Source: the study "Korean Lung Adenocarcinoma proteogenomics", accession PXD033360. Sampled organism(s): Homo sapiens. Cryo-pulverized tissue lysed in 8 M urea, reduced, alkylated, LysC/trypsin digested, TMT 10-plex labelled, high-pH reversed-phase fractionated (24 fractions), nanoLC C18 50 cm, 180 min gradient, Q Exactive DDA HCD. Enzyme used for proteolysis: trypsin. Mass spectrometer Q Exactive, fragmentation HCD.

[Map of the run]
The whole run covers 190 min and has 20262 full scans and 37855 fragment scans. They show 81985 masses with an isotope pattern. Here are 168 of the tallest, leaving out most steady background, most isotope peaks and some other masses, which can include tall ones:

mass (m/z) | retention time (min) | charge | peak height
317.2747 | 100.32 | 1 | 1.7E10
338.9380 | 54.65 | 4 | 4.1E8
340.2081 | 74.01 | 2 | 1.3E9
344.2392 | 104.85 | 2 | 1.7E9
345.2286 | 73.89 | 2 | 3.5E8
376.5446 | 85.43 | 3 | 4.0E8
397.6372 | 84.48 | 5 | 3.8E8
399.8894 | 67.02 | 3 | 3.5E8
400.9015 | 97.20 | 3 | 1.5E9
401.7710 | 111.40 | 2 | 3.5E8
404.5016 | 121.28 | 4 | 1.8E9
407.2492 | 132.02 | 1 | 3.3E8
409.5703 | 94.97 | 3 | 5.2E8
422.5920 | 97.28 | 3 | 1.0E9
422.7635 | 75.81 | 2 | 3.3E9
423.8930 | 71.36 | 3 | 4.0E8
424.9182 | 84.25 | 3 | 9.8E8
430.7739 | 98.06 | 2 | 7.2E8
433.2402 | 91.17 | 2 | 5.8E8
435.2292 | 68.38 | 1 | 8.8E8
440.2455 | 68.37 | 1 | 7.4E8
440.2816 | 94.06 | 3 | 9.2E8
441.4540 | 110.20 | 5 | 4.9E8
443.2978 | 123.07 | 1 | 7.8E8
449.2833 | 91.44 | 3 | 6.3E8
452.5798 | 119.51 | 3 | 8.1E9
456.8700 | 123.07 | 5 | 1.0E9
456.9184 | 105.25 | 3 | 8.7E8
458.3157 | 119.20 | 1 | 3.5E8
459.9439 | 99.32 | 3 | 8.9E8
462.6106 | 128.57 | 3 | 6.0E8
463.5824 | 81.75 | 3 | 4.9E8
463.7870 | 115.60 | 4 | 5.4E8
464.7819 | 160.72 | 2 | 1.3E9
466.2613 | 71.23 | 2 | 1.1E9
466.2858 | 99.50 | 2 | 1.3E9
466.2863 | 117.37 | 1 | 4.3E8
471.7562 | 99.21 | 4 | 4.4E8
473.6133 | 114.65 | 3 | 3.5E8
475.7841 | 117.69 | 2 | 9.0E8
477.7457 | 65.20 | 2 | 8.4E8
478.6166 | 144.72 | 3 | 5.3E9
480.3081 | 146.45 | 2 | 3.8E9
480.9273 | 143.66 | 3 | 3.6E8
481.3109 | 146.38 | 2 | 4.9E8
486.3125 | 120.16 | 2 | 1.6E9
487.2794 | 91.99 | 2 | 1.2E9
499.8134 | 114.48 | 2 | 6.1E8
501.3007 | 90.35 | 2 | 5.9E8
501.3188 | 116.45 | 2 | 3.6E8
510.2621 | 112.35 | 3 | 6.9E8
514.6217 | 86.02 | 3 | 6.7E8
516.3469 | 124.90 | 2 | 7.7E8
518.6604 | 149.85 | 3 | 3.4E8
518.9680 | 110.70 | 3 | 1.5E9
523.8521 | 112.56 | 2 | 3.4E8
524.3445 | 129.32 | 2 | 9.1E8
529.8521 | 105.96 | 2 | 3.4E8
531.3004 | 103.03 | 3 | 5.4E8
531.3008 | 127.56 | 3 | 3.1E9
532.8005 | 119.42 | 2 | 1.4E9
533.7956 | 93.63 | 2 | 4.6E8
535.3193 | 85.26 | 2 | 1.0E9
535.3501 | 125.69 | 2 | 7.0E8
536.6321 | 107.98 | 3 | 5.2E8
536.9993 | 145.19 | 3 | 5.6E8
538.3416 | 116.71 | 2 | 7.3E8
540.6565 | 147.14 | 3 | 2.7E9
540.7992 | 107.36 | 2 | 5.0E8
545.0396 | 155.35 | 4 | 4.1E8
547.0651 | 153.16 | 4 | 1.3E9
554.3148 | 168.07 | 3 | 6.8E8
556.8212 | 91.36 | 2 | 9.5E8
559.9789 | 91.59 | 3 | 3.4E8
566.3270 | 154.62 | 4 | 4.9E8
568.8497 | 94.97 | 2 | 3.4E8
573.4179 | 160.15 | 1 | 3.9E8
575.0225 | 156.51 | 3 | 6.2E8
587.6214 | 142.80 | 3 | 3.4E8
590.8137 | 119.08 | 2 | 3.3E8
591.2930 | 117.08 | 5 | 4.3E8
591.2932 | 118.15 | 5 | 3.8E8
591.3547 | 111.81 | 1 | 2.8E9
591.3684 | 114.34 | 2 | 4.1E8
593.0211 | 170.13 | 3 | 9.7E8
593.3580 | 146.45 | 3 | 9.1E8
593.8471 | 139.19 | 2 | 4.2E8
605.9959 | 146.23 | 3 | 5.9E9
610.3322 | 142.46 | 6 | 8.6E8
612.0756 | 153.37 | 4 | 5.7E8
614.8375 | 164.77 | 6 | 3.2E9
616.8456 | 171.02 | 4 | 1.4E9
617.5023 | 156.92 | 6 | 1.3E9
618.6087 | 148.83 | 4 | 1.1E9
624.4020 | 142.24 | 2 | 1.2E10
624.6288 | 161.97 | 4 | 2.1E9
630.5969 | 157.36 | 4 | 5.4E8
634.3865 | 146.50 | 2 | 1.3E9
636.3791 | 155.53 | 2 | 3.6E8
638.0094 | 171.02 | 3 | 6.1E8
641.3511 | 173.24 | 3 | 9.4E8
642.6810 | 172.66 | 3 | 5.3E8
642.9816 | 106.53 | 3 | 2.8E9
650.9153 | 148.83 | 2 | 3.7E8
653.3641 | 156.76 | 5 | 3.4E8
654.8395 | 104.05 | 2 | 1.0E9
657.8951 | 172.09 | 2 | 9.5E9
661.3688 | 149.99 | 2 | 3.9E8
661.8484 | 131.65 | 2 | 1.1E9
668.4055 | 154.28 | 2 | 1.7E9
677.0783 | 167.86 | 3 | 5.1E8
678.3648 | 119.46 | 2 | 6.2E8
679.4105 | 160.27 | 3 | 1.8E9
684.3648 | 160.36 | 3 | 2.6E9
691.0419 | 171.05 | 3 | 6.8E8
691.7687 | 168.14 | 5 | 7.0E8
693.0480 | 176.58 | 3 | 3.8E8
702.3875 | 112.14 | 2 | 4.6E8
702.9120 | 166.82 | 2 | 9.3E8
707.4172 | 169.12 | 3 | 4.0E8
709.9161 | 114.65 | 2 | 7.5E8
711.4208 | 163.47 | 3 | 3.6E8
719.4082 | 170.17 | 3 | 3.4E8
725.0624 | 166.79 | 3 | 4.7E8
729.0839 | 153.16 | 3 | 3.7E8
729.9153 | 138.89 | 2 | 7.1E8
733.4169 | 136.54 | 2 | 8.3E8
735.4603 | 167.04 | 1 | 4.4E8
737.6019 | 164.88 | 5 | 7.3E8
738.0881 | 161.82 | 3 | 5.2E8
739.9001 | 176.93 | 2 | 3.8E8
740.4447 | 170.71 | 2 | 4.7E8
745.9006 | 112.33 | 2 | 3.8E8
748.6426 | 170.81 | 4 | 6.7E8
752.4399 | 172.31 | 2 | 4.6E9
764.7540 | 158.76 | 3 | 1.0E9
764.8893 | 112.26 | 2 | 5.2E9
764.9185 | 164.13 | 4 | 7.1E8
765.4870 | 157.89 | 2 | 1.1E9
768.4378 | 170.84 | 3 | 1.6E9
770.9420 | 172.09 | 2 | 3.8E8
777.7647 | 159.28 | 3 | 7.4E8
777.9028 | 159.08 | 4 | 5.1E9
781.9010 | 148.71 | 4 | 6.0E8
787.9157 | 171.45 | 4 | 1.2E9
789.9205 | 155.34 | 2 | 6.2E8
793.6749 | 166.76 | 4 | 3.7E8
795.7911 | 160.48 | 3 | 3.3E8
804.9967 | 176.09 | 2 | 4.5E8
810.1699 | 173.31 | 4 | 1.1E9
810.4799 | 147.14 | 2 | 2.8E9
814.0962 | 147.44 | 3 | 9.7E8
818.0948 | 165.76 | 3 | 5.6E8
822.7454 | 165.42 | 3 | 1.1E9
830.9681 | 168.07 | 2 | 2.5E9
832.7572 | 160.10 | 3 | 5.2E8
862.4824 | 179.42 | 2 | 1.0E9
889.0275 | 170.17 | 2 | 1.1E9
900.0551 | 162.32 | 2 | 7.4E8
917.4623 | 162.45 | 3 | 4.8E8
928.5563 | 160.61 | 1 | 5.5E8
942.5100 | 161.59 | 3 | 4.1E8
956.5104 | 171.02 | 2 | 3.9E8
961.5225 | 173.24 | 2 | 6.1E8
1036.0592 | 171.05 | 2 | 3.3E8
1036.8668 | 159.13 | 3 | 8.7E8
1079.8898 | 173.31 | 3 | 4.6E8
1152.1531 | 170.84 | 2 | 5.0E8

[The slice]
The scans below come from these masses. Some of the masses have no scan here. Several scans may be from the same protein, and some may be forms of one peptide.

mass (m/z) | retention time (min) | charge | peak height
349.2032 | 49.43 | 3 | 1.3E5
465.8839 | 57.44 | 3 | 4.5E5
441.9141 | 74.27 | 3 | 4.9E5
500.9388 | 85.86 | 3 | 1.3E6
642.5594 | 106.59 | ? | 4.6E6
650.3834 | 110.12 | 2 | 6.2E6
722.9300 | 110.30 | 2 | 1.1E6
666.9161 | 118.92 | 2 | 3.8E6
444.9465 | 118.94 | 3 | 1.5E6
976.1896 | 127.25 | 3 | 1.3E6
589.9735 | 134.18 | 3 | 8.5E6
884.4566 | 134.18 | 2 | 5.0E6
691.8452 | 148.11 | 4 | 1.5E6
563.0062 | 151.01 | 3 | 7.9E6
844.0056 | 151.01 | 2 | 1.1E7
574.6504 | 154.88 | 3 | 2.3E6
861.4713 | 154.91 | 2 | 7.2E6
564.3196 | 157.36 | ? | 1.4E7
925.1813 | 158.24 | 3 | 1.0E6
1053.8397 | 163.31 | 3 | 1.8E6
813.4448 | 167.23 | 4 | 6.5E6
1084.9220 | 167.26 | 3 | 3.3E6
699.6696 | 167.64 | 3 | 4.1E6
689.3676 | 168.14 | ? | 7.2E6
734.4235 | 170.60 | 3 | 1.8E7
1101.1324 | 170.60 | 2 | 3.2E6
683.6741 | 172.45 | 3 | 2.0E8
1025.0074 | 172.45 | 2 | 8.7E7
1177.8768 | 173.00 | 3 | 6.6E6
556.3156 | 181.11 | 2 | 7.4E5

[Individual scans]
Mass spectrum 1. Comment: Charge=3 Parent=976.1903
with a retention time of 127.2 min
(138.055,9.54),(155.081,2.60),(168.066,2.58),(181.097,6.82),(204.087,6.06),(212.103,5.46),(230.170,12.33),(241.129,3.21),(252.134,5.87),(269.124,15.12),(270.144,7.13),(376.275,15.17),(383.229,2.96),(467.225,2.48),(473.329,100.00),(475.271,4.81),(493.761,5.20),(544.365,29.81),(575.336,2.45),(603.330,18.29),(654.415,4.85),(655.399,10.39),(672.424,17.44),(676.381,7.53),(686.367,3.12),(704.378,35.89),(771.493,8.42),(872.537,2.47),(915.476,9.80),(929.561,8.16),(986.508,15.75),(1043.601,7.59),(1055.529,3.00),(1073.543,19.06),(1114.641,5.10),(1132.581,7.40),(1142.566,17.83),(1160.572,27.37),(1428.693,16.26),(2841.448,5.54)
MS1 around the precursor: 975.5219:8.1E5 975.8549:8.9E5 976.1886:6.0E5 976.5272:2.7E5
Top candidate: (+229.16)-GTSQTPNASSPGNPTALANGTVQAPK(+229.16) isolated at M+2, probability 99%
Protein: Lysophospholipid acyltransferase LPCAT4 (LPCAT4, Q643R3)
Ions assigned:
(138.055,9.54) ?,(155.081,2.60) int(PG),(168.066,2.58) ?,(181.097,6.82) ?,(204.087,6.06) ?,(212.103,5.46) int(PN),(230.170,12.33) cleaved tag,(241.129,3.21) ?,(252.134,5.87) int(PTA-H2O),(269.124,15.12) int(PGN),(270.144,7.13) int(PTA),(376.275,15.17) y1,(383.229,2.96) int(PTAL),(467.225,2.48) int(PGNPT),(473.329,100.00) y2,(475.271,4.81) b3,(493.761,5.20) ?,(544.365,29.81) y3,(575.336,2.45) a4,(603.330,18.29) b4,(654.415,4.85) y4-H2O,(655.399,10.39) y4-NH3,(672.424,17.44) y4,(676.381,7.53) a5,(686.367,3.12) b5-H2O,(704.378,35.89) b5,(771.493,8.42) y5,(872.537,2.47) y6,(915.476,9.80) b7,(929.561,8.16) y7,(986.508,15.75) b8,(1043.601,7.59) y8,(1055.529,3.00) b9-H2O,(1073.543,19.06) b9,(1114.641,5.10) y9,(1132.581,7.40) a10,(1142.566,17.83) b10-H2O,(1160.572,27.37) b10,(1428.693,16.26) b13,(2841.448,5.54) ?

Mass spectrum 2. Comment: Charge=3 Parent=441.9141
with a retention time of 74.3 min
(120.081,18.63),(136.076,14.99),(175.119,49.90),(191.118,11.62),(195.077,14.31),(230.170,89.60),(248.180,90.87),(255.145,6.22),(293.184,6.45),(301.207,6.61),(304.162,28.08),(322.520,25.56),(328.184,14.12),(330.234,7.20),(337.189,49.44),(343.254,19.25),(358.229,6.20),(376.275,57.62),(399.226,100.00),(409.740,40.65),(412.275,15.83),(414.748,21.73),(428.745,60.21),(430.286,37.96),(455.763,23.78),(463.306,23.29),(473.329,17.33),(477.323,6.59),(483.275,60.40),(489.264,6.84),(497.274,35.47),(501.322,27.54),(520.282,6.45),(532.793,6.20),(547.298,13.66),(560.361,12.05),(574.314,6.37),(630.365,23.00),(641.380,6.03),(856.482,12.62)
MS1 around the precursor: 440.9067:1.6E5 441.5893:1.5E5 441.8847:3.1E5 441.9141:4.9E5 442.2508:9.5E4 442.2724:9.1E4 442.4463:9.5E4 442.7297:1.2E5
Top candidate: unassigned

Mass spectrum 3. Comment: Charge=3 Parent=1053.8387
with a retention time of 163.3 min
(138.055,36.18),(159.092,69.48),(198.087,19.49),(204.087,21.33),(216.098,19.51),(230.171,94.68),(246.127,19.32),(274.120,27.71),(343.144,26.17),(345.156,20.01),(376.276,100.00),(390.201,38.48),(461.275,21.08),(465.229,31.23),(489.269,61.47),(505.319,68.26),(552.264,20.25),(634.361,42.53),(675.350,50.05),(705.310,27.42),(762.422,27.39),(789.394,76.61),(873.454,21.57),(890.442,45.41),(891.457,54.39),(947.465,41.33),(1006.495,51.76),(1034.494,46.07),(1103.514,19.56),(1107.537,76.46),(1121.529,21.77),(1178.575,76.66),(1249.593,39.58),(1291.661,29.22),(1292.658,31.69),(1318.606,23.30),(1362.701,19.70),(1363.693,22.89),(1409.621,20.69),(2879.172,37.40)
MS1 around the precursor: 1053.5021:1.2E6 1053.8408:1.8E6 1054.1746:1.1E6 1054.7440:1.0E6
Top candidate: (+229.16)-C(+57.02)VWNTGSSQC(+57.02)ISWALATDEQEEK(+229.16) isolated at M+2, probability 99%
Protein: Attractin (ATRN, O75882)
Ions assigned:
(138.055,36.18) ?,(159.092,69.48) imm(W),(198.087,19.49) int(NT-H2O),(204.087,21.33) ?,(216.098,19.51) int(NT),(230.171,94.68) cleaved tag,(246.127,19.32) int(SW-CO),(274.120,27.71) int(SW),(343.144,26.17) ?,(345.156,20.01) int(SWA),(376.276,100.00) y1,(390.201,38.48) b1,(461.275,21.08) a2,(465.229,31.23) ?,(489.269,61.47) b2,(505.319,68.26) y2,(552.264,20.25) ?,(634.361,42.53) y3,(675.350,50.05) b3,(705.310,27.42) ?,(762.422,27.39) y4,(789.394,76.61) b4,(873.454,21.57) y5-H2O,(890.442,45.41) b5,(891.457,54.39) y5,(947.465,41.33) b6,(1006.495,51.76) y6,(1034.494,46.07) b7,(1103.514,19.56) b8-H2O,(1107.537,76.46) y7,(1121.529,21.77) b8,(1178.575,76.66) y8,(1249.593,39.58) b9,(1291.661,29.22) y9,(1292.658,31.69) y9 M+1,(1318.606,23.30) ?,(1362.701,19.70) y10,(1363.693,22.89) y10 M+1,(1409.621,20.69) b10,(2879.172,37.40) ?

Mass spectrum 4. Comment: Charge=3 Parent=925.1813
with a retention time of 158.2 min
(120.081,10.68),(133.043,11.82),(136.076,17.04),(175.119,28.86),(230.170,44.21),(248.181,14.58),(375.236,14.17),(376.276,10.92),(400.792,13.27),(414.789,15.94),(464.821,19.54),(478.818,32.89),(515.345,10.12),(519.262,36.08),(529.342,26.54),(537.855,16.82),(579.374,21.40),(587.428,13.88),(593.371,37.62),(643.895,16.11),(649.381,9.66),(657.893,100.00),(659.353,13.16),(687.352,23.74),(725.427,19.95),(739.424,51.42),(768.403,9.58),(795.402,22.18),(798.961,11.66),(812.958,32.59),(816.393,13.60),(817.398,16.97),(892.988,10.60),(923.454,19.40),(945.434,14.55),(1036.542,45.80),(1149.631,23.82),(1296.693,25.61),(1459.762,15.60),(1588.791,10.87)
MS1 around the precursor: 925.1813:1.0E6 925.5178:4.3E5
Top candidate: (+229.16)-K(+229.16)LQQTQEYFIIQYQESLR, probability 99%
Protein: Signal transducer and activator of transcription 5A (STAT5A, P42229) (or a close relative)
Ions assigned:
(120.081,10.68) imm(F),(133.043,11.82) ?,(136.076,17.04) imm(Y),(175.119,28.86) y1,(230.170,44.21) cleaved tag,(248.181,14.58) ?,(375.236,14.17) y3,(376.276,10.92) ?,(400.792,13.27) ?,(414.789,15.94) b3++,(464.821,19.54) ?,(478.818,32.89) b4++,(515.345,10.12) ?,(519.262,36.08) ?,(529.342,26.54) b5++,(537.855,16.82) ?,(579.374,21.40) ?,(587.428,13.88) b1,(593.371,37.62) b6++,(643.895,16.11) ?,(649.381,9.66) b7-NH3++,(657.893,100.00) b7++,(659.353,13.16) ?,(687.352,23.74) ?,(725.427,19.95) ?,(739.424,51.42) b8++,(768.403,9.58) ?,(795.402,22.18) y6,(798.961,11.66) ?,(812.958,32.59) b9++,(816.393,13.60) ?,(817.398,16.97) ?,(892.988,10.60) ?,(923.454,19.40) y7,(945.434,14.55) ?,(1036.542,45.80) y8,(1149.631,23.82) y9,(1296.693,25.61) y10,(1459.762,15.60) y11,(1588.791,10.87) y12

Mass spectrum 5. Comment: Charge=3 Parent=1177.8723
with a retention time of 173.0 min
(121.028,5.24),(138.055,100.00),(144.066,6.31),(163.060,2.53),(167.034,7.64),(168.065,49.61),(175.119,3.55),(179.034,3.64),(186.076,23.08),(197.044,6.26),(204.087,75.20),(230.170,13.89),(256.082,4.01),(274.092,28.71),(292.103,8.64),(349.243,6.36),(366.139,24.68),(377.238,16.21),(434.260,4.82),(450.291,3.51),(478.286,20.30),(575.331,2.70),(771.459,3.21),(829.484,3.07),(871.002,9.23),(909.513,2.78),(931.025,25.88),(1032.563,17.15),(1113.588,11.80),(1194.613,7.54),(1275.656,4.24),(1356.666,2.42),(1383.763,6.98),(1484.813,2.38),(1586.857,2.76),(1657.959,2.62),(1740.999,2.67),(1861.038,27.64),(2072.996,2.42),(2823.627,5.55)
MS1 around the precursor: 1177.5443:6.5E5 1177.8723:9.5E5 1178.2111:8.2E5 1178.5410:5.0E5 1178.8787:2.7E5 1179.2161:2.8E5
Top candidate: (+229.16)-FTPPVVN(+1872.65)VTWLR isolated at M+1, probability 90%
Protein: HLA class II histocompatibility antigen, DR alpha chain (HLA-DRA, P01903)
Ions assigned:
(121.028,5.24) ?,(138.055,100.00) HexNAc fragment oxonium,(144.066,6.31) HexNAc fragment oxonium,(163.060,2.53) ?,(167.034,7.64) ?,(168.065,49.61) HexNAc-2H2O oxonium,(175.119,3.55) y1,(179.034,3.64) ?,(186.076,23.08) HexNAc-H2O oxonium,(197.044,6.26) ?,(204.087,75.20) HexNAc oxonium,(230.170,13.89) cleaved tag,(256.082,4.01) ?,(274.092,28.71) NeuAc-H2O oxonium,(292.103,8.64) NeuAc oxonium,(349.243,6.36) a1,(366.139,24.68) HexHexNAc oxonium,(377.238,16.21) b1,(434.260,4.82) ?,(450.291,3.51) a2,(478.286,20.30) b2,(575.331,2.70) ?,(771.459,3.21) b5,(829.484,3.07) Y0++,(871.002,9.23) ?,(909.513,2.78) ?,(931.025,25.88) Y1++,(1032.563,17.15) Y2++,(1113.588,11.80) Y3++,(1194.613,7.54) Y4++,(1275.656,4.24) ?,(1356.666,2.42) ?,(1383.763,6.98) ?,(1484.813,2.38) ?,(1586.857,2.76) ?,(1657.959,2.62) Y0,(1740.999,2.67) ?,(1861.038,27.64) Y1,(2072.996,2.42) ?,(2823.627,5.55) ?

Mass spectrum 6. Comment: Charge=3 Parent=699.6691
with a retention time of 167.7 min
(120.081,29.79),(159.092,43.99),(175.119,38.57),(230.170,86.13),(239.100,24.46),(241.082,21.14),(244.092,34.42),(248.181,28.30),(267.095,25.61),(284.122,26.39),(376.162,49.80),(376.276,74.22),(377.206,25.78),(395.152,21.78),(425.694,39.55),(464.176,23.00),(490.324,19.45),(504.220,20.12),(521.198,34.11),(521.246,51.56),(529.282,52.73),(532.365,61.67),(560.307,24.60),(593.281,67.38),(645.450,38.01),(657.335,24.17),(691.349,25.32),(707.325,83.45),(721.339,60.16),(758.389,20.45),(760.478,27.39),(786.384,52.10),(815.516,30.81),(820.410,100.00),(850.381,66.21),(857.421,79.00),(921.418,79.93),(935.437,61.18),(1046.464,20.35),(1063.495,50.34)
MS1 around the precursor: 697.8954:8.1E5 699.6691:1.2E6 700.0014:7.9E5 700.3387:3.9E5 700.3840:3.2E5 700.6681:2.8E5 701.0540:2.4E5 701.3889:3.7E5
Top candidate: (+229.16)-M(+15.99)TDQEAIQDLWQW(+31.99)R, probability 90%
Protein: Nucleophosmin (NPM1, P06748)
Ions assigned:
(120.081,29.79) ?,(159.092,43.99) imm(W),(175.119,38.57) y1,(230.170,86.13) cleaved tag,(239.100,24.46) ?,(241.082,21.14) ?,(244.092,34.42) int(DQ),(248.181,28.30) ?,(267.095,25.61) ?,(284.122,26.39) ?,(376.162,49.80) y2-NH3,(376.276,74.22) ?,(377.206,25.78) b1,(395.152,21.78) ?,(425.694,39.55) ?,(464.176,23.00) ?,(490.324,19.45) ?,(504.220,20.12) y3-NH3,(521.198,34.11) ?,(521.246,51.56) y3,(529.282,52.73) b3-CH4SO,(532.365,61.67) ?,(560.307,24.60) ?,(593.281,67.38) b3,(645.450,38.01) ?,(657.335,24.17) ?,(691.349,25.32) ?,(707.325,83.45) y4,(721.339,60.16) b4,(758.389,20.45) ?,(760.478,27.39) ?,(786.384,52.10) b5-CH4SO,(815.516,30.81) ?,(820.410,100.00) y5,(850.381,66.21) b5,(857.421,79.00) b6-CH4SO,(921.418,79.93) b6,(935.437,61.18) y6,(1046.464,20.35) y7-NH3,(1063.495,50.34) y7

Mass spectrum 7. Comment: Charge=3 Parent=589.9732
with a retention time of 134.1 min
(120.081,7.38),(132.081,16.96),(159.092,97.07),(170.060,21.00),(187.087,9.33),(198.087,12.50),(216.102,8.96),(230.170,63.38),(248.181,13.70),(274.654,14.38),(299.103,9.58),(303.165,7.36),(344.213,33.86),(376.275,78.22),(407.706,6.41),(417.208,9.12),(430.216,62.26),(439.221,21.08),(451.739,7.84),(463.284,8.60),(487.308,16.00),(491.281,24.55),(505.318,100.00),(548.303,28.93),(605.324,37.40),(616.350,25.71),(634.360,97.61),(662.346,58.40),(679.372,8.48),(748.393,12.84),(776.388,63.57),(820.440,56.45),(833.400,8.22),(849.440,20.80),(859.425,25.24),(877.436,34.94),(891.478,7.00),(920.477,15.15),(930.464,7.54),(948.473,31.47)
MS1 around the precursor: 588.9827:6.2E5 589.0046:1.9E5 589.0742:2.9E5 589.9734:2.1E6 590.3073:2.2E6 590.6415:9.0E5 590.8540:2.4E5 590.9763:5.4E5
Top candidate: (+229.16)-NFGGGNTAWEEK(+229.16), probability 99%
Protein: Protein disulfide isomerase CRELD2 (CRELD2, Q6UXH1)
Ions assigned:
(120.081,7.38) imm(F),(132.081,16.96) ?,(159.092,97.07) imm(W),(170.060,21.00) ?,(187.087,9.33) ?,(198.087,12.50) ?,(216.102,8.96) ?,(230.170,63.38) cleaved tag,(248.181,13.70) ?,(274.654,14.38) ?,(299.103,9.58) ?,(303.165,7.36) ?,(344.213,33.86) b1,(376.275,78.22) y1,(407.706,6.41) ?,(417.208,9.12) ?,(430.216,62.26) ?,(439.221,21.08) ?,(451.739,7.84) ?,(463.284,8.60) a2,(487.308,16.00) y2-H2O,(491.281,24.55) b2,(505.318,100.00) y2,(548.303,28.93) b3,(605.324,37.40) b4,(616.350,25.71) y3-H2O,(634.360,97.61) y3,(662.346,58.40) b5,(679.372,8.48) ?,(748.393,12.84) a6,(776.388,63.57) b6,(820.440,56.45) y4,(833.400,8.22) ?,(849.440,20.80) a7,(859.425,25.24) b7-H2O,(877.436,34.94) b7,(891.478,7.00) y5,(920.477,15.15) a8,(930.464,7.54) b8-H2O,(948.473,31.47) b8

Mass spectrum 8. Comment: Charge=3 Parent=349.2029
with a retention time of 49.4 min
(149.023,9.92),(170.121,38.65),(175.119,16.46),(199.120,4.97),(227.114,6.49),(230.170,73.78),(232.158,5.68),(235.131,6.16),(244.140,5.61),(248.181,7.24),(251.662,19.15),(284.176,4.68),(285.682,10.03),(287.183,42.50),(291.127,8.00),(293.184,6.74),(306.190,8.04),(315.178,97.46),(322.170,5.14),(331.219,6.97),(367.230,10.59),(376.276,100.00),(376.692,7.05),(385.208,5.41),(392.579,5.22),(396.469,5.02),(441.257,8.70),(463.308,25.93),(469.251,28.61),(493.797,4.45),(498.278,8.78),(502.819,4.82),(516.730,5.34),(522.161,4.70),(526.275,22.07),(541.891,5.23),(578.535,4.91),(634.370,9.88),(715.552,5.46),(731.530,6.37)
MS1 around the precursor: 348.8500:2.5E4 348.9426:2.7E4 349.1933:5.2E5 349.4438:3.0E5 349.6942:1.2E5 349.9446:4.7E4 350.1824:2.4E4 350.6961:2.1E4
Top candidate: RSAPGGGSK(+229.16), probability 99%
Protein: Nucleophosmin (NPM1, P06748)
Ions assigned:
(149.023,9.92) ?,(170.121,38.65) ?,(175.119,16.46) ?,(199.120,4.97) ?,(227.114,6.49) b2-NH3,(230.170,73.78) cleaved tag,(232.158,5.68) y2++,(235.131,6.16) b5++,(244.140,5.61) b2,(248.181,7.24) ?,(251.662,19.15) y3-H2O++,(284.176,4.68) ?,(285.682,10.03) ?,(287.183,42.50) a3,(291.127,8.00) ?,(293.184,6.74) ?,(306.190,8.04) ?,(315.178,97.46) b3,(322.170,5.14) ?,(331.219,6.97) ?,(367.230,10.59) ?,(376.276,100.00) y1,(376.692,7.05) ?,(385.208,5.41) ?,(392.579,5.22) ?,(396.469,5.02) ?,(441.257,8.70) a5,(463.308,25.93) y2,(469.251,28.61) b5,(493.797,4.45) ?,(498.278,8.78) a6,(502.819,4.82) ?,(516.730,5.34) ?,(522.161,4.70) ?,(526.275,22.07) b6,(541.891,5.23) ?,(578.535,4.91) ?,(634.370,9.88) y5,(715.552,5.46) ?,(731.530,6.37) ?

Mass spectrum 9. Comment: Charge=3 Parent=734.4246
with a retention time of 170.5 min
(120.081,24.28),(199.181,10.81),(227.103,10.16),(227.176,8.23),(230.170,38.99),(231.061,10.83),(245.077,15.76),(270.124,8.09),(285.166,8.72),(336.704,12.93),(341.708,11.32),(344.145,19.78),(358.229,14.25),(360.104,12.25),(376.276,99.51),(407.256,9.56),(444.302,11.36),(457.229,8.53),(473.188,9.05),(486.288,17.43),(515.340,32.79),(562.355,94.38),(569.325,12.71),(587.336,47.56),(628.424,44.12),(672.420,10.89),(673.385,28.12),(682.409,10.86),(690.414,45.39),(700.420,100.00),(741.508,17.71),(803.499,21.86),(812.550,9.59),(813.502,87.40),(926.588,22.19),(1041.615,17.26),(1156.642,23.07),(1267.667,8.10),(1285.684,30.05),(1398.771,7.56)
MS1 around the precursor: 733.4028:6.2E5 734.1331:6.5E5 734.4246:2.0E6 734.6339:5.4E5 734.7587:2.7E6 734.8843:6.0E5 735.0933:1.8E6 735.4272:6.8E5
Top candidate: (+229.16)-QQTIILDDELIQWK(+229.16), probability 99%
Protein: Signal transducer and activator of transcription 5A (STAT5A, P42229) (or a close relative)
Ions assigned:
(120.081,24.28) ?,(199.181,10.81) int(II-CO),(227.103,10.16) ?,(227.176,8.23) int(II),(230.170,38.99) cleaved tag,(231.061,10.83) int(DD),(245.077,15.76) int(DE),(270.124,8.09) ?,(285.166,8.72) ?,(336.704,12.93) ?,(341.708,11.32) ?,(344.145,19.78) int(LDD),(358.229,14.25) b1,(360.104,12.25) int(DDE),(376.276,99.51) y1,(407.256,9.56) ?,(444.302,11.36) ?,(457.229,8.53) int(ILDD),(473.188,9.05) int(LDDE),(486.288,17.43) b2,(515.340,32.79) ?,(562.355,94.38) y2,(569.325,12.71) b3-H2O,(587.336,47.56) b3,(628.424,44.12) ?,(672.420,10.89) a4,(673.385,28.12) y3-NH3,(682.409,10.86) b4-H2O,(690.414,45.39) y3,(700.420,100.00) b4,(741.508,17.71) ?,(803.499,21.86) y4,(812.550,9.59) ?,(813.502,87.40) b5,(926.588,22.19) b6,(1041.615,17.26) b7,(1156.642,23.07) b8,(1267.667,8.10) b9-H2O,(1285.684,30.05) b9,(1398.771,7.56) b10

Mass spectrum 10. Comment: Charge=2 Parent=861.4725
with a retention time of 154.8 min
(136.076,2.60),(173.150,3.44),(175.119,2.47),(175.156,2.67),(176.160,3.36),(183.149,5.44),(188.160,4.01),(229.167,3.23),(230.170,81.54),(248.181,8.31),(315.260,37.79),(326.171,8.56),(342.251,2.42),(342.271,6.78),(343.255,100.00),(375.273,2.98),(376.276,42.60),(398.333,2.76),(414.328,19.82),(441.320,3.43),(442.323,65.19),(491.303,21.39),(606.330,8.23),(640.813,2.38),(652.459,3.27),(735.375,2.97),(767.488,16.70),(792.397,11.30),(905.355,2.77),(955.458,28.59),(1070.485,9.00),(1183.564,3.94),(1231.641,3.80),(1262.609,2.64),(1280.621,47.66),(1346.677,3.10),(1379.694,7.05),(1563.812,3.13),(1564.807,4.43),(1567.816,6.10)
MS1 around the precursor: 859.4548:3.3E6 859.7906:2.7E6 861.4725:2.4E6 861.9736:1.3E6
Top candidate: (+229.16)-LVPLDYGEDDK(+229.16), probability 99%
Protein: RNA-binding protein 25 (RBM25, P49756)
Ions assigned:
(136.076,2.60) imm(Y),(173.150,3.44) ?,(175.119,2.47) ?,(175.156,2.67) ?,(176.160,3.36) ?,(183.149,5.44) ?,(188.160,4.01) ?,(229.167,3.23) ?,(230.170,81.54) cleaved tag,(248.181,8.31) ?,(315.260,37.79) a1,(326.171,8.56) int(PLD),(342.251,2.42) ?,(342.271,6.78) ?,(343.255,100.00) b1,(375.273,2.98) ?,(376.276,42.60) y1,(398.333,2.76) ?,(414.328,19.82) a2,(441.320,3.43) ?,(442.323,65.19) b2,(491.303,21.39) y2,(606.330,8.23) y3,(640.813,2.38) y9++,(652.459,3.27) b4,(735.375,2.97) y4,(767.488,16.70) b5,(792.397,11.30) y5,(905.355,2.77) ?,(955.458,28.59) y6,(1070.485,9.00) y7,(1183.564,3.94) y8,(1231.641,3.80) b9,(1262.609,2.64) y9-H2O,(1280.621,47.66) y9,(1346.677,3.10) b10,(1379.694,7.05) y10,(1563.812,3.13) ?,(1564.807,4.43) ?,(1567.816,6.10) ?

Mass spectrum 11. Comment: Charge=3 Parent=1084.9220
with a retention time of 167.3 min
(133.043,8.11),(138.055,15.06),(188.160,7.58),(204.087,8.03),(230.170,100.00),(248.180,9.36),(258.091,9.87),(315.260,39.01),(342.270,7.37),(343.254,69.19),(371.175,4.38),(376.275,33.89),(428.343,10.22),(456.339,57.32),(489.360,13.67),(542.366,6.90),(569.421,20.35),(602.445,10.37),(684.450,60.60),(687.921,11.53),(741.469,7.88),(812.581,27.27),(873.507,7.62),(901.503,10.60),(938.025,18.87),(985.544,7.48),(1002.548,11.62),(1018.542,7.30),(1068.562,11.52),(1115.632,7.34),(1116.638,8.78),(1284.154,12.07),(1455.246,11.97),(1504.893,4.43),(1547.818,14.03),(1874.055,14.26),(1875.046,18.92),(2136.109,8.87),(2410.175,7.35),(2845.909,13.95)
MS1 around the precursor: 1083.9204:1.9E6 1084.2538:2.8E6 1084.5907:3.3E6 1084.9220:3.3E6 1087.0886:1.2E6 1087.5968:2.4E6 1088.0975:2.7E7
Top candidate: (+229.16)-ILLDGC(+57.02)TITC(+57.02)PC(+57.02)LEYEN(+0.98)RPLLIK(+229.16) isolated at M+2, probability 70% or (+229.16)-ILLDGC(+57.02)TITC(+57.02)PC(+57.02)LEYENRPLLIK(+229.16) isolated at M+3, probability 15%
The extra dalton could be deamidation or an isotope peak.
Protein: Pleckstrin-2 (PLEK2, Q9NYT0)
Ions assigned under the best match:
(133.043,8.11) imm(C(cam)),(138.055,15.06) ?,(188.160,7.58) ?,(204.087,8.03) ?,(230.170,100.00) cleaved tag,(248.180,9.36) ?,(258.091,9.87) int(C(+57.02)P),(315.260,39.01) a1,(342.270,7.37) ?,(343.254,69.19) b1,(371.175,4.38) int(PC(+57.02)L),(376.275,33.89) y1,(428.343,10.22) a2,(456.339,57.32) b2,(489.360,13.67) y2,(542.366,6.90) y7++,(569.421,20.35) b3,(602.445,10.37) y3,(684.450,60.60) b4,(687.921,11.53) ?,(741.469,7.88) b5,(812.581,27.27) y5,(873.507,7.62) a6,(901.503,10.60) b6,(938.025,18.87) y13++,(985.544,7.48) ?,(1002.548,11.62) b7,(1018.542,7.30) ?,(1068.562,11.52) y15++,(1115.632,7.34) b8,(1116.638,8.78) b8 M+1,(1284.154,12.07) y19++,(1455.246,11.97) ?,(1504.893,4.43) ?,(1547.818,14.03) ?,(1874.055,14.26) ?,(1875.046,18.92) y13,(2136.109,8.87) y15,(2410.175,7.35) ?,(2845.909,13.95) ?

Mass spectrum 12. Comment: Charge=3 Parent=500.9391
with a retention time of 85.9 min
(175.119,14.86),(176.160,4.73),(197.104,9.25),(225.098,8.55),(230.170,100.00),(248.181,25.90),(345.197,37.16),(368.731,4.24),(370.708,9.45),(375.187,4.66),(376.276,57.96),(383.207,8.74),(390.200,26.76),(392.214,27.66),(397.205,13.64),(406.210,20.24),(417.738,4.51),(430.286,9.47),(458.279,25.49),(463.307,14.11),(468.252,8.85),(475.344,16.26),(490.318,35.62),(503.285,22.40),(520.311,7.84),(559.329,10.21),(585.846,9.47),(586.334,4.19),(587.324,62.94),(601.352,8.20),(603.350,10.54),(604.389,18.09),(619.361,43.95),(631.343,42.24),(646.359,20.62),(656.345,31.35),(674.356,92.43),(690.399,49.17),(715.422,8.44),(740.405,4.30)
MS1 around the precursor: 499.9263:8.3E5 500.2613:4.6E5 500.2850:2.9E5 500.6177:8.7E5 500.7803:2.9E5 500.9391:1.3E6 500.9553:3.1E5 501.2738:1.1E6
Top candidate: (+229.16)-DIESHAENK(+229.16), probability 99%
Protein: Chromatin-remodeling ATPase INO80 (INO80, Q9ULG1)
Ions assigned:
(175.119,14.86) ?,(176.160,4.73) ?,(197.104,9.25) int(SH-CO),(225.098,8.55) int(SH),(230.170,100.00) cleaved tag,(248.181,25.90) ?,(345.197,37.16) b1,(368.731,4.24) ?,(370.708,9.45) ?,(375.187,4.66) ?,(376.276,57.96) y1,(383.207,8.74) ?,(390.200,26.76) ?,(392.214,27.66) ?,(397.205,13.64) b5-H2O++,(406.210,20.24) b5++,(417.738,4.51) ?,(430.286,9.47) a2,(458.279,25.49) b2,(463.307,14.11) ?,(468.252,8.85) ?,(475.344,16.26) ?,(490.318,35.62) y2,(503.285,22.40) ?,(520.311,7.84) ?,(559.329,10.21) a3,(585.846,9.47) ?,(586.334,4.19) ?,(587.324,62.94) b3,(601.352,8.20) y3-H2O,(603.350,10.54) ?,(604.389,18.09) ?,(619.361,43.95) y3,(631.343,42.24) ?,(646.359,20.62) a4,(656.345,31.35) b4-H2O,(674.356,92.43) b4,(690.399,49.17) y4,(715.422,8.44) ?,(740.405,4.30) ?

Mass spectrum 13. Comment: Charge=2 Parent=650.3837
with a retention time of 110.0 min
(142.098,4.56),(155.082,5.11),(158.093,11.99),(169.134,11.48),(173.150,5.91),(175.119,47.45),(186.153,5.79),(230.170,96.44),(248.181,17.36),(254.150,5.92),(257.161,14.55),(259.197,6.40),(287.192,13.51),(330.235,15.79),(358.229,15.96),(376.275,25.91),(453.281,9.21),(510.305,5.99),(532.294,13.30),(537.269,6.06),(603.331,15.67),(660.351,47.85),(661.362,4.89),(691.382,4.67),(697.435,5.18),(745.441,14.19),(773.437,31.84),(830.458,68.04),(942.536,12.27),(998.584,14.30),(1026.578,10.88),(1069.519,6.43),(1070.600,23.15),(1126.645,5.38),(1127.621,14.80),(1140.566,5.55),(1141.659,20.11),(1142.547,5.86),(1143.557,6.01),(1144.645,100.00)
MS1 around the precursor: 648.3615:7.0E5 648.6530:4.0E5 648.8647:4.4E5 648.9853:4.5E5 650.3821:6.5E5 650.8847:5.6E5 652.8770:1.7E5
Top candidate: (+229.16)-GASSAGLGPVVR, probability 99%
Protein: Insulin-like growth factor-binding protein 3 (IGFBP3, P17936)
Ions assigned:
(142.098,4.56) ?,(155.082,5.11) int(GP),(158.093,11.99) y1-NH3,(169.134,11.48) ?,(173.150,5.91) ?,(175.119,47.45) y1,(186.153,5.79) ?,(230.170,96.44) cleaved tag,(248.181,17.36) ?,(254.150,5.92) int(GPV),(257.161,14.55) y2-NH3,(259.197,6.40) a1,(287.192,13.51) b1,(330.235,15.79) a2,(358.229,15.96) b2,(376.275,25.91) ?,(453.281,9.21) y4-NH3,(510.305,5.99) y5-NH3,(532.294,13.30) b4,(537.269,6.06) ?,(603.331,15.67) b5,(660.351,47.85) b6,(661.362,4.89) ?,(691.382,4.67) ?,(697.435,5.18) y7,(745.441,14.19) a7,(773.437,31.84) b7,(830.458,68.04) b8,(942.536,12.27) y10,(998.584,14.30) a10,(1026.578,10.88) b10,(1069.519,6.43) ?,(1070.600,23.15) ?,(1126.645,5.38) ?,(1127.621,14.80) ?,(1140.566,5.55) ?,(1141.659,20.11) ?,(1142.547,5.86) ?,(1143.557,6.01) ?,(1144.645,100.00) ?

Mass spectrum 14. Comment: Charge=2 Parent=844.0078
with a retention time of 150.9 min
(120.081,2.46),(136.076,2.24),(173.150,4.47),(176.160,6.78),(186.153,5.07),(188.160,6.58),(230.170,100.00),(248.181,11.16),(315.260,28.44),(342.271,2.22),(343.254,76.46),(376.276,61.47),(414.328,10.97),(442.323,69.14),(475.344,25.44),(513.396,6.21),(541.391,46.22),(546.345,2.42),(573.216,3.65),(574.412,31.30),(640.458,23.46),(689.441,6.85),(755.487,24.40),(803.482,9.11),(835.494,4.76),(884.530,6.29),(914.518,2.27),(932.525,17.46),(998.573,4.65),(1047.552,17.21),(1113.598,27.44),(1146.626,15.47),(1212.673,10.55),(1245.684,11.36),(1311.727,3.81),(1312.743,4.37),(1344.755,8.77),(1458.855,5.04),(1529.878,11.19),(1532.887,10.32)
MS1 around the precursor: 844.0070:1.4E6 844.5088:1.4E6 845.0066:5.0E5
Top candidate: (+229.16)-LVVVDENDVVK(+229.16), probability 99%
Protein: 5'-AMP-activated protein kinase subunit gamma-1 (PRKAG1, P54619)
Ions assigned:
(120.081,2.46) ?,(136.076,2.24) ?,(173.150,4.47) ?,(176.160,6.78) ?,(186.153,5.07) ?,(188.160,6.58) ?,(230.170,100.00) cleaved tag,(248.181,11.16) ?,(315.260,28.44) a1,(342.271,2.22) ?,(343.254,76.46) b1,(376.276,61.47) y1,(414.328,10.97) a2,(442.323,69.14) b2,(475.344,25.44) y2,(513.396,6.21) a3,(541.391,46.22) b3,(546.345,2.42) ?,(573.216,3.65) ?,(574.412,31.30) y3,(640.458,23.46) b4,(689.441,6.85) y4,(755.487,24.40) b5,(803.482,9.11) y5,(835.494,4.76) precursor-NH3++,(884.530,6.29) b6,(914.518,2.27) y6-H2O,(932.525,17.46) y6,(998.573,4.65) b7,(1047.552,17.21) y7,(1113.598,27.44) b8,(1146.626,15.47) y8,(1212.673,10.55) b9,(1245.684,11.36) y9,(1311.727,3.81) b10,(1312.743,4.37) ?,(1344.755,8.77) y10,(1458.855,5.04) ?,(1529.878,11.19) ?,(1532.887,10.32) ?

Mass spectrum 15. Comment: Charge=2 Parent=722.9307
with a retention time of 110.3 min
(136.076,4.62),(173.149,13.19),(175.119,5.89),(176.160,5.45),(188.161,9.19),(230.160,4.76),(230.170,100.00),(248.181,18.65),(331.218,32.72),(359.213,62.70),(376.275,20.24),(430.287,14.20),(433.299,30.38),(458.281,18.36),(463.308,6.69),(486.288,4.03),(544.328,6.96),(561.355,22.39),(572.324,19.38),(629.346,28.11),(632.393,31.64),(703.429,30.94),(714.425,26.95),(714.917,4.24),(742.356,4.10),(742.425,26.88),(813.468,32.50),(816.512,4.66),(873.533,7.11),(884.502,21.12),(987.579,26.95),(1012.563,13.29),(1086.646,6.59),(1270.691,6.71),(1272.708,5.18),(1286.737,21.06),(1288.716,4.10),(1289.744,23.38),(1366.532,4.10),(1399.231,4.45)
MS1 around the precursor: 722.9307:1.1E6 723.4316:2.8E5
Top candidate: (+229.16)-EVNGLAAQGK(+229.16), probability 99%
Protein: Fructose-bisphosphate aldolase C (ALDOC, P09972)
Ions assigned:
(136.076,4.62) ?,(173.149,13.19) ?,(175.119,5.89) ?,(176.160,5.45) ?,(188.161,9.19) ?,(230.160,4.76) ?,(230.170,100.00) cleaved tag,(248.181,18.65) ?,(331.218,32.72) a1,(359.213,62.70) b1,(376.275,20.24) y1,(430.287,14.20) a2,(433.299,30.38) y2,(458.281,18.36) b2,(463.308,6.69) ?,(486.288,4.03) ?,(544.328,6.96) a3,(561.355,22.39) y3,(572.324,19.38) b3,(629.346,28.11) b4,(632.393,31.64) y4,(703.429,30.94) y5,(714.425,26.95) ?,(714.917,4.24) ?,(742.356,4.10) ?,(742.425,26.88) b5,(813.468,32.50) b6,(816.512,4.66) y6,(873.533,7.11) y7,(884.502,21.12) b7,(987.579,26.95) y8,(1012.563,13.29) b8,(1086.646,6.59) y9,(1270.691,6.71) ?,(1272.708,5.18) ?,(1286.737,21.06) ?,(1288.716,4.10) ?,(1289.744,23.38) ?,(1366.532,4.10) ?,(1399.231,4.45) ?

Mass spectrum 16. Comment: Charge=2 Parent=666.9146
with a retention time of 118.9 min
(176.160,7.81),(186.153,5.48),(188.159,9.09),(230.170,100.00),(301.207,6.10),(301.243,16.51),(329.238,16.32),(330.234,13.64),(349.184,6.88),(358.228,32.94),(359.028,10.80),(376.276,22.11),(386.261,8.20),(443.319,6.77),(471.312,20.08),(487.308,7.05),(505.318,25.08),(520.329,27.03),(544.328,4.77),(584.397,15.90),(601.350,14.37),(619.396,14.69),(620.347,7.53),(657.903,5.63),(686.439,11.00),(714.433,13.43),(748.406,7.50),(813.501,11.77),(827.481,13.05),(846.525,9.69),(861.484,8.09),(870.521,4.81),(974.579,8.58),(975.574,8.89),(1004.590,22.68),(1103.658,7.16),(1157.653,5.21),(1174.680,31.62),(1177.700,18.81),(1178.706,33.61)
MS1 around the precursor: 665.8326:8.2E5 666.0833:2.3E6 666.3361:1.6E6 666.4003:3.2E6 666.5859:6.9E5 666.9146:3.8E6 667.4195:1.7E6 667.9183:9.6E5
Top candidate: (+229.16)-VGTGGIVGSK(+229.16), probability 99%
Protein: Immunoglobulin lambda variable 9-49 (IGLV9-49, A0A0B4J1Y8)
Ions assigned:
(176.160,7.81) ?,(186.153,5.48) ?,(188.159,9.09) ?,(230.170,100.00) cleaved tag,(301.207,6.10) ?,(301.243,16.51) a1,(329.238,16.32) b1,(330.234,13.64) ?,(349.184,6.88) ?,(358.228,32.94) y5-NH3++,(359.028,10.80) ?,(376.276,22.11) y1,(386.261,8.20) b2,(443.319,6.77) ?,(471.312,20.08) ?,(487.308,7.05) b3,(505.318,25.08) ?,(520.329,27.03) y3,(544.328,4.77) b4,(584.397,15.90) ?,(601.350,14.37) b5,(619.396,14.69) y4,(620.347,7.53) ?,(657.903,5.63) ?,(686.439,11.00) a6,(714.433,13.43) b6,(748.406,7.50) ?,(813.501,11.77) b7,(827.481,13.05) ?,(846.525,9.69) y7,(861.484,8.09) ?,(870.521,4.81) b8,(974.579,8.58) ?,(975.574,8.89) ?,(1004.590,22.68) y9,(1103.658,7.16) ?,(1157.653,5.21) ?,(1174.680,31.62) ?,(1177.700,18.81) ?,(1178.706,33.61) ?
Likely also present: (+229.16)-QLLQDEK(+229.16), 2+, precursor 666.40. Ions: b2 (471.312); y2 (505.318); b3 (584.397); y3 (620.347); y4 (748.406); b5 (827.481); y5 (861.484)

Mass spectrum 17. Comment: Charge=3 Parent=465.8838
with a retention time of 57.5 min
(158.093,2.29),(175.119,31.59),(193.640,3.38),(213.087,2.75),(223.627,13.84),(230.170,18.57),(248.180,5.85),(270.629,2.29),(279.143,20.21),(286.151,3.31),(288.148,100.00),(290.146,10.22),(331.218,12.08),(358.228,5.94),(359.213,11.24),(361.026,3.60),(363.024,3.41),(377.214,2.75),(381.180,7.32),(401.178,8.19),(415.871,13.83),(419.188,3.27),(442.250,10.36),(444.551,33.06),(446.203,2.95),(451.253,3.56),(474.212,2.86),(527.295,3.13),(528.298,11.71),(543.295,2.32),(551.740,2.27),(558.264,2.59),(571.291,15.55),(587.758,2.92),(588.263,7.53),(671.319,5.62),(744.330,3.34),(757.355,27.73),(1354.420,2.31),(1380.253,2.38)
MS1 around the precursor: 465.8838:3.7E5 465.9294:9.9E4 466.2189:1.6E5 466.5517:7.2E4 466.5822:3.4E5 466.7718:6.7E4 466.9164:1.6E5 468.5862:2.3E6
Top candidate: (+229.16)-EM(+15.99)EADERDR, probability 99%
Protein: RNA-binding protein 25 (RBM25, P49756)
Ions assigned:
(158.093,2.29) y1-NH3,(175.119,31.59) y1,(193.640,3.38) ?,(213.087,2.75) ?,(223.627,13.84) y3++,(230.170,18.57) cleaved tag,(248.180,5.85) ?,(270.629,2.29) ?,(279.143,20.21) y4-H2O++,(286.151,3.31) int(ER),(288.148,100.00) y4++,(290.146,10.22) y2,(331.218,12.08) a1,(358.228,5.94) ?,(359.213,11.24) b1,(361.026,3.60) ?,(363.024,3.41) ?,(377.214,2.75) ?,(381.180,7.32) y6++,(401.178,8.19) int(DER),(415.871,13.83) ?,(419.188,3.27) ?,(442.250,10.36) b2-CH4SO,(444.551,33.06) precursor-CH4SO+++,(446.203,2.95) ?,(451.253,3.56) ?,(474.212,2.86) ?,(527.295,3.13) ?,(528.298,11.71) ?,(543.295,2.32) ?,(551.740,2.27) ?,(558.264,2.59) y4-NH3,(571.291,15.55) b3-CH4SO,(587.758,2.92) ?,(588.263,7.53) ?,(671.319,5.62) ?,(744.330,3.34) y6-NH3,(757.355,27.73) b5-CH4SO,(1354.420,2.31) ?,(1380.253,2.38) ?

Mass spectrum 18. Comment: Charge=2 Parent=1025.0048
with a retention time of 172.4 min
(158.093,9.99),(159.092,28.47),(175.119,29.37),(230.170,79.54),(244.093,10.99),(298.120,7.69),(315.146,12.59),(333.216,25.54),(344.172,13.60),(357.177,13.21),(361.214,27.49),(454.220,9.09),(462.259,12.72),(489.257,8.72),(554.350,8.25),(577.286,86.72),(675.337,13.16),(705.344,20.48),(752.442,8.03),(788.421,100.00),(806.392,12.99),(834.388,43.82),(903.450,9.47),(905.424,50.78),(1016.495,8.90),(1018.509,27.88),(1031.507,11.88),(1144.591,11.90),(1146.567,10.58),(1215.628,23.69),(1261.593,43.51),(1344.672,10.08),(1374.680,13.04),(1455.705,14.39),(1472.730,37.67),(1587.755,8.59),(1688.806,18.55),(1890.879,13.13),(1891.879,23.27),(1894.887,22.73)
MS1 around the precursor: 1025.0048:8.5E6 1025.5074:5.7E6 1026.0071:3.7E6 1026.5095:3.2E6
Top candidate: (+229.16)-MTDQEAIQDLWQWR, probability 99%
Protein: Nucleophosmin (NPM1, P06748)
Ions assigned:
(158.093,9.99) y1-NH3,(159.092,28.47) imm(W),(175.119,29.37) y1,(230.170,79.54) cleaved tag,(244.093,10.99) int(DQ),(298.120,7.69) ?,(315.146,12.59) int(WQ),(333.216,25.54) a1,(344.172,13.60) y2-NH3,(357.177,13.21) int(IQD),(361.214,27.49) b1,(454.220,9.09) ?,(462.259,12.72) b2,(489.257,8.72) y3,(554.350,8.25) ?,(577.286,86.72) b3,(675.337,13.16) y4,(705.344,20.48) b4,(752.442,8.03) ?,(788.421,100.00) y5,(806.392,12.99) a5,(834.388,43.82) b5,(903.450,9.47) y6,(905.424,50.78) b6,(1016.495,8.90) precursor-NH3++,(1018.509,27.88) b7,(1031.507,11.88) y7,(1144.591,11.90) y8,(1146.567,10.58) b8,(1215.628,23.69) y9,(1261.593,43.51) b9,(1344.672,10.08) y10,(1374.680,13.04) b10,(1455.705,14.39) y11-NH3,(1472.730,37.67) y11,(1587.755,8.59) y12,(1688.806,18.55) b12,(1890.879,13.13) ?,(1891.879,23.27) ?,(1894.887,22.73) ?

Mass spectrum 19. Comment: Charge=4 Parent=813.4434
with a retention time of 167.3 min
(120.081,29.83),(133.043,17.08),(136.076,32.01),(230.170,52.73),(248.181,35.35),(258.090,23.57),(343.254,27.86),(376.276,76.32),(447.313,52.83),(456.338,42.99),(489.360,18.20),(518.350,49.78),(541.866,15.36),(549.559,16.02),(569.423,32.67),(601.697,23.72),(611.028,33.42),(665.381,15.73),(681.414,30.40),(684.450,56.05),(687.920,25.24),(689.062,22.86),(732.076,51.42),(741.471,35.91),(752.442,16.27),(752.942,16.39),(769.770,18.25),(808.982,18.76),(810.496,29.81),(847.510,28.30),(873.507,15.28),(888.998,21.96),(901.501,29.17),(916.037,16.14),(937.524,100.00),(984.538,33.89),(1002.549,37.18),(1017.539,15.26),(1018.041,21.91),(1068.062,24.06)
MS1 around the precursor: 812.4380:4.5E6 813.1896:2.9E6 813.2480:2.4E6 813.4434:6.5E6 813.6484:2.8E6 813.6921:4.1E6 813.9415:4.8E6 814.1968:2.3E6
Top candidate: (+229.16)-ILLDGC(+57.02)TITC(+57.02)PC(+57.02)LEYENRPLLIK(+229.16) isolated at M+1, probability 99%
Protein: Pleckstrin-2 (PLEK2, Q9NYT0)
Ions assigned:
(120.081,29.83) ?,(133.043,17.08) imm(C(cam)),(136.076,32.01) imm(Y),(230.170,52.73) cleaved tag,(248.181,35.35) ?,(258.090,23.57) int(C(+57.02)P),(343.254,27.86) b1,(376.276,76.32) y1,(447.313,52.83) ?,(456.338,42.99) b2,(489.360,18.20) y2,(518.350,49.78) ?,(541.866,15.36) y7++,(549.559,16.02) ?,(569.423,32.67) b3,(601.697,23.72) ?,(611.028,33.42) ?,(665.381,15.73) ?,(681.414,30.40) ?,(684.450,56.05) b4,(687.920,25.24) y9++,(689.062,22.86) ?,(732.076,51.42) ?,(741.471,35.91) b5,(752.442,16.27) y10++,(752.942,16.39) y10++ M+1,(769.770,18.25) ?,(808.982,18.76) y11++,(810.496,29.81) ?,(847.510,28.30) ?,(873.507,15.28) a6,(888.998,21.96) y12++,(901.501,29.17) b6,(916.037,16.14) ?,(937.524,100.00) y13++,(984.538,33.89) b7-H2O,(1002.549,37.18) b7,(1017.539,15.26) y14++,(1018.041,21.91) y14++ M+1,(1068.062,24.06) y15++

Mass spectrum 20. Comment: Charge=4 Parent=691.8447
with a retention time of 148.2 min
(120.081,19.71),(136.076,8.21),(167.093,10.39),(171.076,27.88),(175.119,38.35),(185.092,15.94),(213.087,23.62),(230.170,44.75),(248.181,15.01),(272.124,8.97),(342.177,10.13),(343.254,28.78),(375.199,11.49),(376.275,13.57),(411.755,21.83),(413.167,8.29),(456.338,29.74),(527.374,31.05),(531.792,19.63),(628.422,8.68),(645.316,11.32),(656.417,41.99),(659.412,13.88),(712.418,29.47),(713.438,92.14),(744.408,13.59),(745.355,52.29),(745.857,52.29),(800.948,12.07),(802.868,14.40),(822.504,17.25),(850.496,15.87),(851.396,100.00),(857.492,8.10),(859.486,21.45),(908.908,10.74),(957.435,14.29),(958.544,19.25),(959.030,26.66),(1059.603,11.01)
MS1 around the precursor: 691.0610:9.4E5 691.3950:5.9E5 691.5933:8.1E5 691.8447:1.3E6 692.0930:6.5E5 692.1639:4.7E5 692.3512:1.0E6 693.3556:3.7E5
Top candidate: (+229.16)-LLAEGHPDPDAELQRMEQEAER isolated at M+1, probability 99%
Protein: RNA-binding protein 25 (RBM25, P49756)
Ions assigned:
(120.081,19.71) ?,(136.076,8.21) ?,(167.093,10.39) ?,(171.076,27.88) ?,(175.119,38.35) y1,(185.092,15.94) int(PD-CO),(213.087,23.62) int(PD),(230.170,44.75) cleaved tag,(248.181,15.01) ?,(272.124,8.97) ?,(342.177,10.13) ?,(343.254,28.78) b1,(375.199,11.49) y3,(376.275,13.57) ?,(411.755,21.83) ?,(413.167,8.29) int(PDAE),(456.338,29.74) b2,(527.374,31.05) b3,(531.792,19.63) b8++,(628.422,8.68) a4,(645.316,11.32) y10++,(656.417,41.99) b4,(659.412,13.88) ?,(712.418,29.47) ?,(713.438,92.14) b5,(744.408,13.59) ?,(745.355,52.29) y12++,(745.857,52.29) y12++ M+1,(800.948,12.07) ?,(802.868,14.40) y13++,(822.504,17.25) a6,(850.496,15.87) b6,(851.396,100.00) y14++,(857.492,8.10) ?,(859.486,21.45) ?,(908.908,10.74) y15++,(957.435,14.29) y16++,(958.544,19.25) ?,(959.030,26.66) ?,(1059.603,11.01) ?

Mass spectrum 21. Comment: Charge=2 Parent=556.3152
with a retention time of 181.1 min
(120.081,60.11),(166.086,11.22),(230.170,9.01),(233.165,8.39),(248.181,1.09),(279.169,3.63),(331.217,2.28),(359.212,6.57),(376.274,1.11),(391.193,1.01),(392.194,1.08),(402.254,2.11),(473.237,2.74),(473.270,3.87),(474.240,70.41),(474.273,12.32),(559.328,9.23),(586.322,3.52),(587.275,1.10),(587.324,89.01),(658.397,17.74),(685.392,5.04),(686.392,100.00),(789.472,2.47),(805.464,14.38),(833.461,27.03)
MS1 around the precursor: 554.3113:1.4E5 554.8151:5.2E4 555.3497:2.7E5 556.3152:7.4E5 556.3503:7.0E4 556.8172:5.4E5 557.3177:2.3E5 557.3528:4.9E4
Top candidate: (+229.16)-EDLVFIF, probability 99%
Protein: Cofilin-1 (CFL1, P23528) (or a close relative)
Ions assigned:
(120.081,60.11) imm(F),(166.086,11.22) y1,(230.170,9.01) cleaved tag,(233.165,8.39) ?,(248.181,1.09) ?,(279.169,3.63) y2,(331.217,2.28) a1,(359.212,6.57) b1,(376.274,1.11) ?,(391.193,1.01) ?,(392.194,1.08) ?,(402.254,2.11) ?,(473.237,2.74) ?,(473.270,3.87) ?,(474.240,70.41) b2,(474.273,12.32) ?,(559.328,9.23) a3,(586.322,3.52) ?,(587.275,1.10) ?,(587.324,89.01) b3,(658.397,17.74) a4,(685.392,5.04) ?,(686.392,100.00) b4,(789.472,2.47) ?,(805.464,14.38) a5,(833.461,27.03) b5

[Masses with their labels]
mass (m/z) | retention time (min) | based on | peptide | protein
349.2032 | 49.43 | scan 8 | RSAPGGGSK(+229.16) | NPM1
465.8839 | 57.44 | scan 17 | (+229.16)-EM(+15.99)EADERDR | RBM25
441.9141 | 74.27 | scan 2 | not assigned | -
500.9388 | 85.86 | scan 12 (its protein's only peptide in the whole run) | (+229.16)-DIESHAENK(+229.16) | INO80 (rests on one peptide)
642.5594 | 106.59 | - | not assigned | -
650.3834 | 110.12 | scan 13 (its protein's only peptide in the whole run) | (+229.16)-GASSAGLGPVVR | IGFBP3 (rests on one peptide)
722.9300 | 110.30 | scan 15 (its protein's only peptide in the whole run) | (+229.16)-EVNGLAAQGK(+229.16) | ALDOC (rests on one peptide)
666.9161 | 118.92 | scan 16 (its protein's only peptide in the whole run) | (+229.16)-VGTGGIVGSK(+229.16) | IGLV9-49 (rests on one peptide)
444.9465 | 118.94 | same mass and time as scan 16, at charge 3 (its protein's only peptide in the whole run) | (+229.16)-VGTGGIVGSK(+229.16) | IGLV9-49 (rests on one peptide)
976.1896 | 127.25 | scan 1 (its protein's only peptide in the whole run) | (+229.16)-GTSQTPNASSPGNPTALANGTVQAPK(+229.16) isolated at M+2 | LPCAT4 (rests on one peptide)
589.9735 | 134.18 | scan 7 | (+229.16)-NFGGGNTAWEEK(+229.16) | CRELD2
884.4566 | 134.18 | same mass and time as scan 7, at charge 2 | (+229.16)-NFGGGNTAWEEK(+229.16) | CRELD2
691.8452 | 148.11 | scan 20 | (+229.16)-LLAEGHPDPDAELQRMEQEAER isolated at M+1 | RBM25
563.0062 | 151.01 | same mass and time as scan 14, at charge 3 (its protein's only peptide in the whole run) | (+229.16)-LVVVDENDVVK(+229.16) | PRKAG1 (rests on one peptide)
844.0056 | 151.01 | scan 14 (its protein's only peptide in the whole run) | (+229.16)-LVVVDENDVVK(+229.16) | PRKAG1 (rests on one peptide)
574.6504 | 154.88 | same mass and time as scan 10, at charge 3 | (+229.16)-LVPLDYGEDDK(+229.16) | RBM25
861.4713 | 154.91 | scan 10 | (+229.16)-LVPLDYGEDDK(+229.16) | RBM25
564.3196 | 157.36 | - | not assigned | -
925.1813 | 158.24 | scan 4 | (+229.16)-K(+229.16)LQQTQEYFIIQYQESLR | STAT5A (or a close relative)
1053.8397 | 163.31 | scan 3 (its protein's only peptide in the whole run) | (+229.16)-C(+57.02)VWNTGSSQC(+57.02)ISWALATDEQEEK(+229.16) isolated at M+2 | ATRN (rests on one peptide)
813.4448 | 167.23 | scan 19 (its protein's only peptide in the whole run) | (+229.16)-ILLDGC(+57.02)TITC(+57.02)PC(+57.02)LEYENRPLLIK(+229.16) isolated at M+1 | PLEK2 (rests on one peptide)
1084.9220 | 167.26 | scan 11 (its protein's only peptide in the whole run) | (+229.16)-ILLDGC(+57.02)TITC(+57.02)PC(+57.02)LEYEN(+0.98)RPLLIK(+229.16) isolated at M+2 (uncertain) | PLEK2 (rests on one peptide)
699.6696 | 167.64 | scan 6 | (+229.16)-M(+15.99)TDQEAIQDLWQW(+31.99)R | NPM1
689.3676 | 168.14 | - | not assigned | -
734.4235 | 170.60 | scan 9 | (+229.16)-QQTIILDDELIQWK(+229.16) | STAT5A (or a close relative)
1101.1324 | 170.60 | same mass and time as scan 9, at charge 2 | (+229.16)-QQTIILDDELIQWK(+229.16) | STAT5A (or a close relative)
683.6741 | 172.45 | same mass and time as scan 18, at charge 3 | (+229.16)-MTDQEAIQDLWQWR | NPM1
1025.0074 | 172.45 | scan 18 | (+229.16)-MTDQEAIQDLWQWR | NPM1
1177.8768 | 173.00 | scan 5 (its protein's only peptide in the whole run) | (+229.16)-FTPPVVN(+1872.65)VTWLR isolated at M+1 | HLA-DRA (rests on one peptide)
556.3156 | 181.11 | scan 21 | (+229.16)-EDLVFIF | CFL1 (or a close relative)

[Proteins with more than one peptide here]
- Scans 4 and 9: 2 peptides of Signal transducer and activator of transcription 5A (STAT5A, P42229). These scans cover residues 164-181 and 243-256 of its 794 residues. Each could also come from a close relative.
- Scans 6, 8 and 18: 2 peptides of Nucleophosmin (NPM1, P06748). These scans cover residues 142-150 and 278-291 of its 294 residues.
- Scans 10, 17 and 20: 3 peptides of RNA-binding protein 25 (RBM25, P49756). These scans cover residues 528-536, 550-571 and 712-722 of its 843 residues.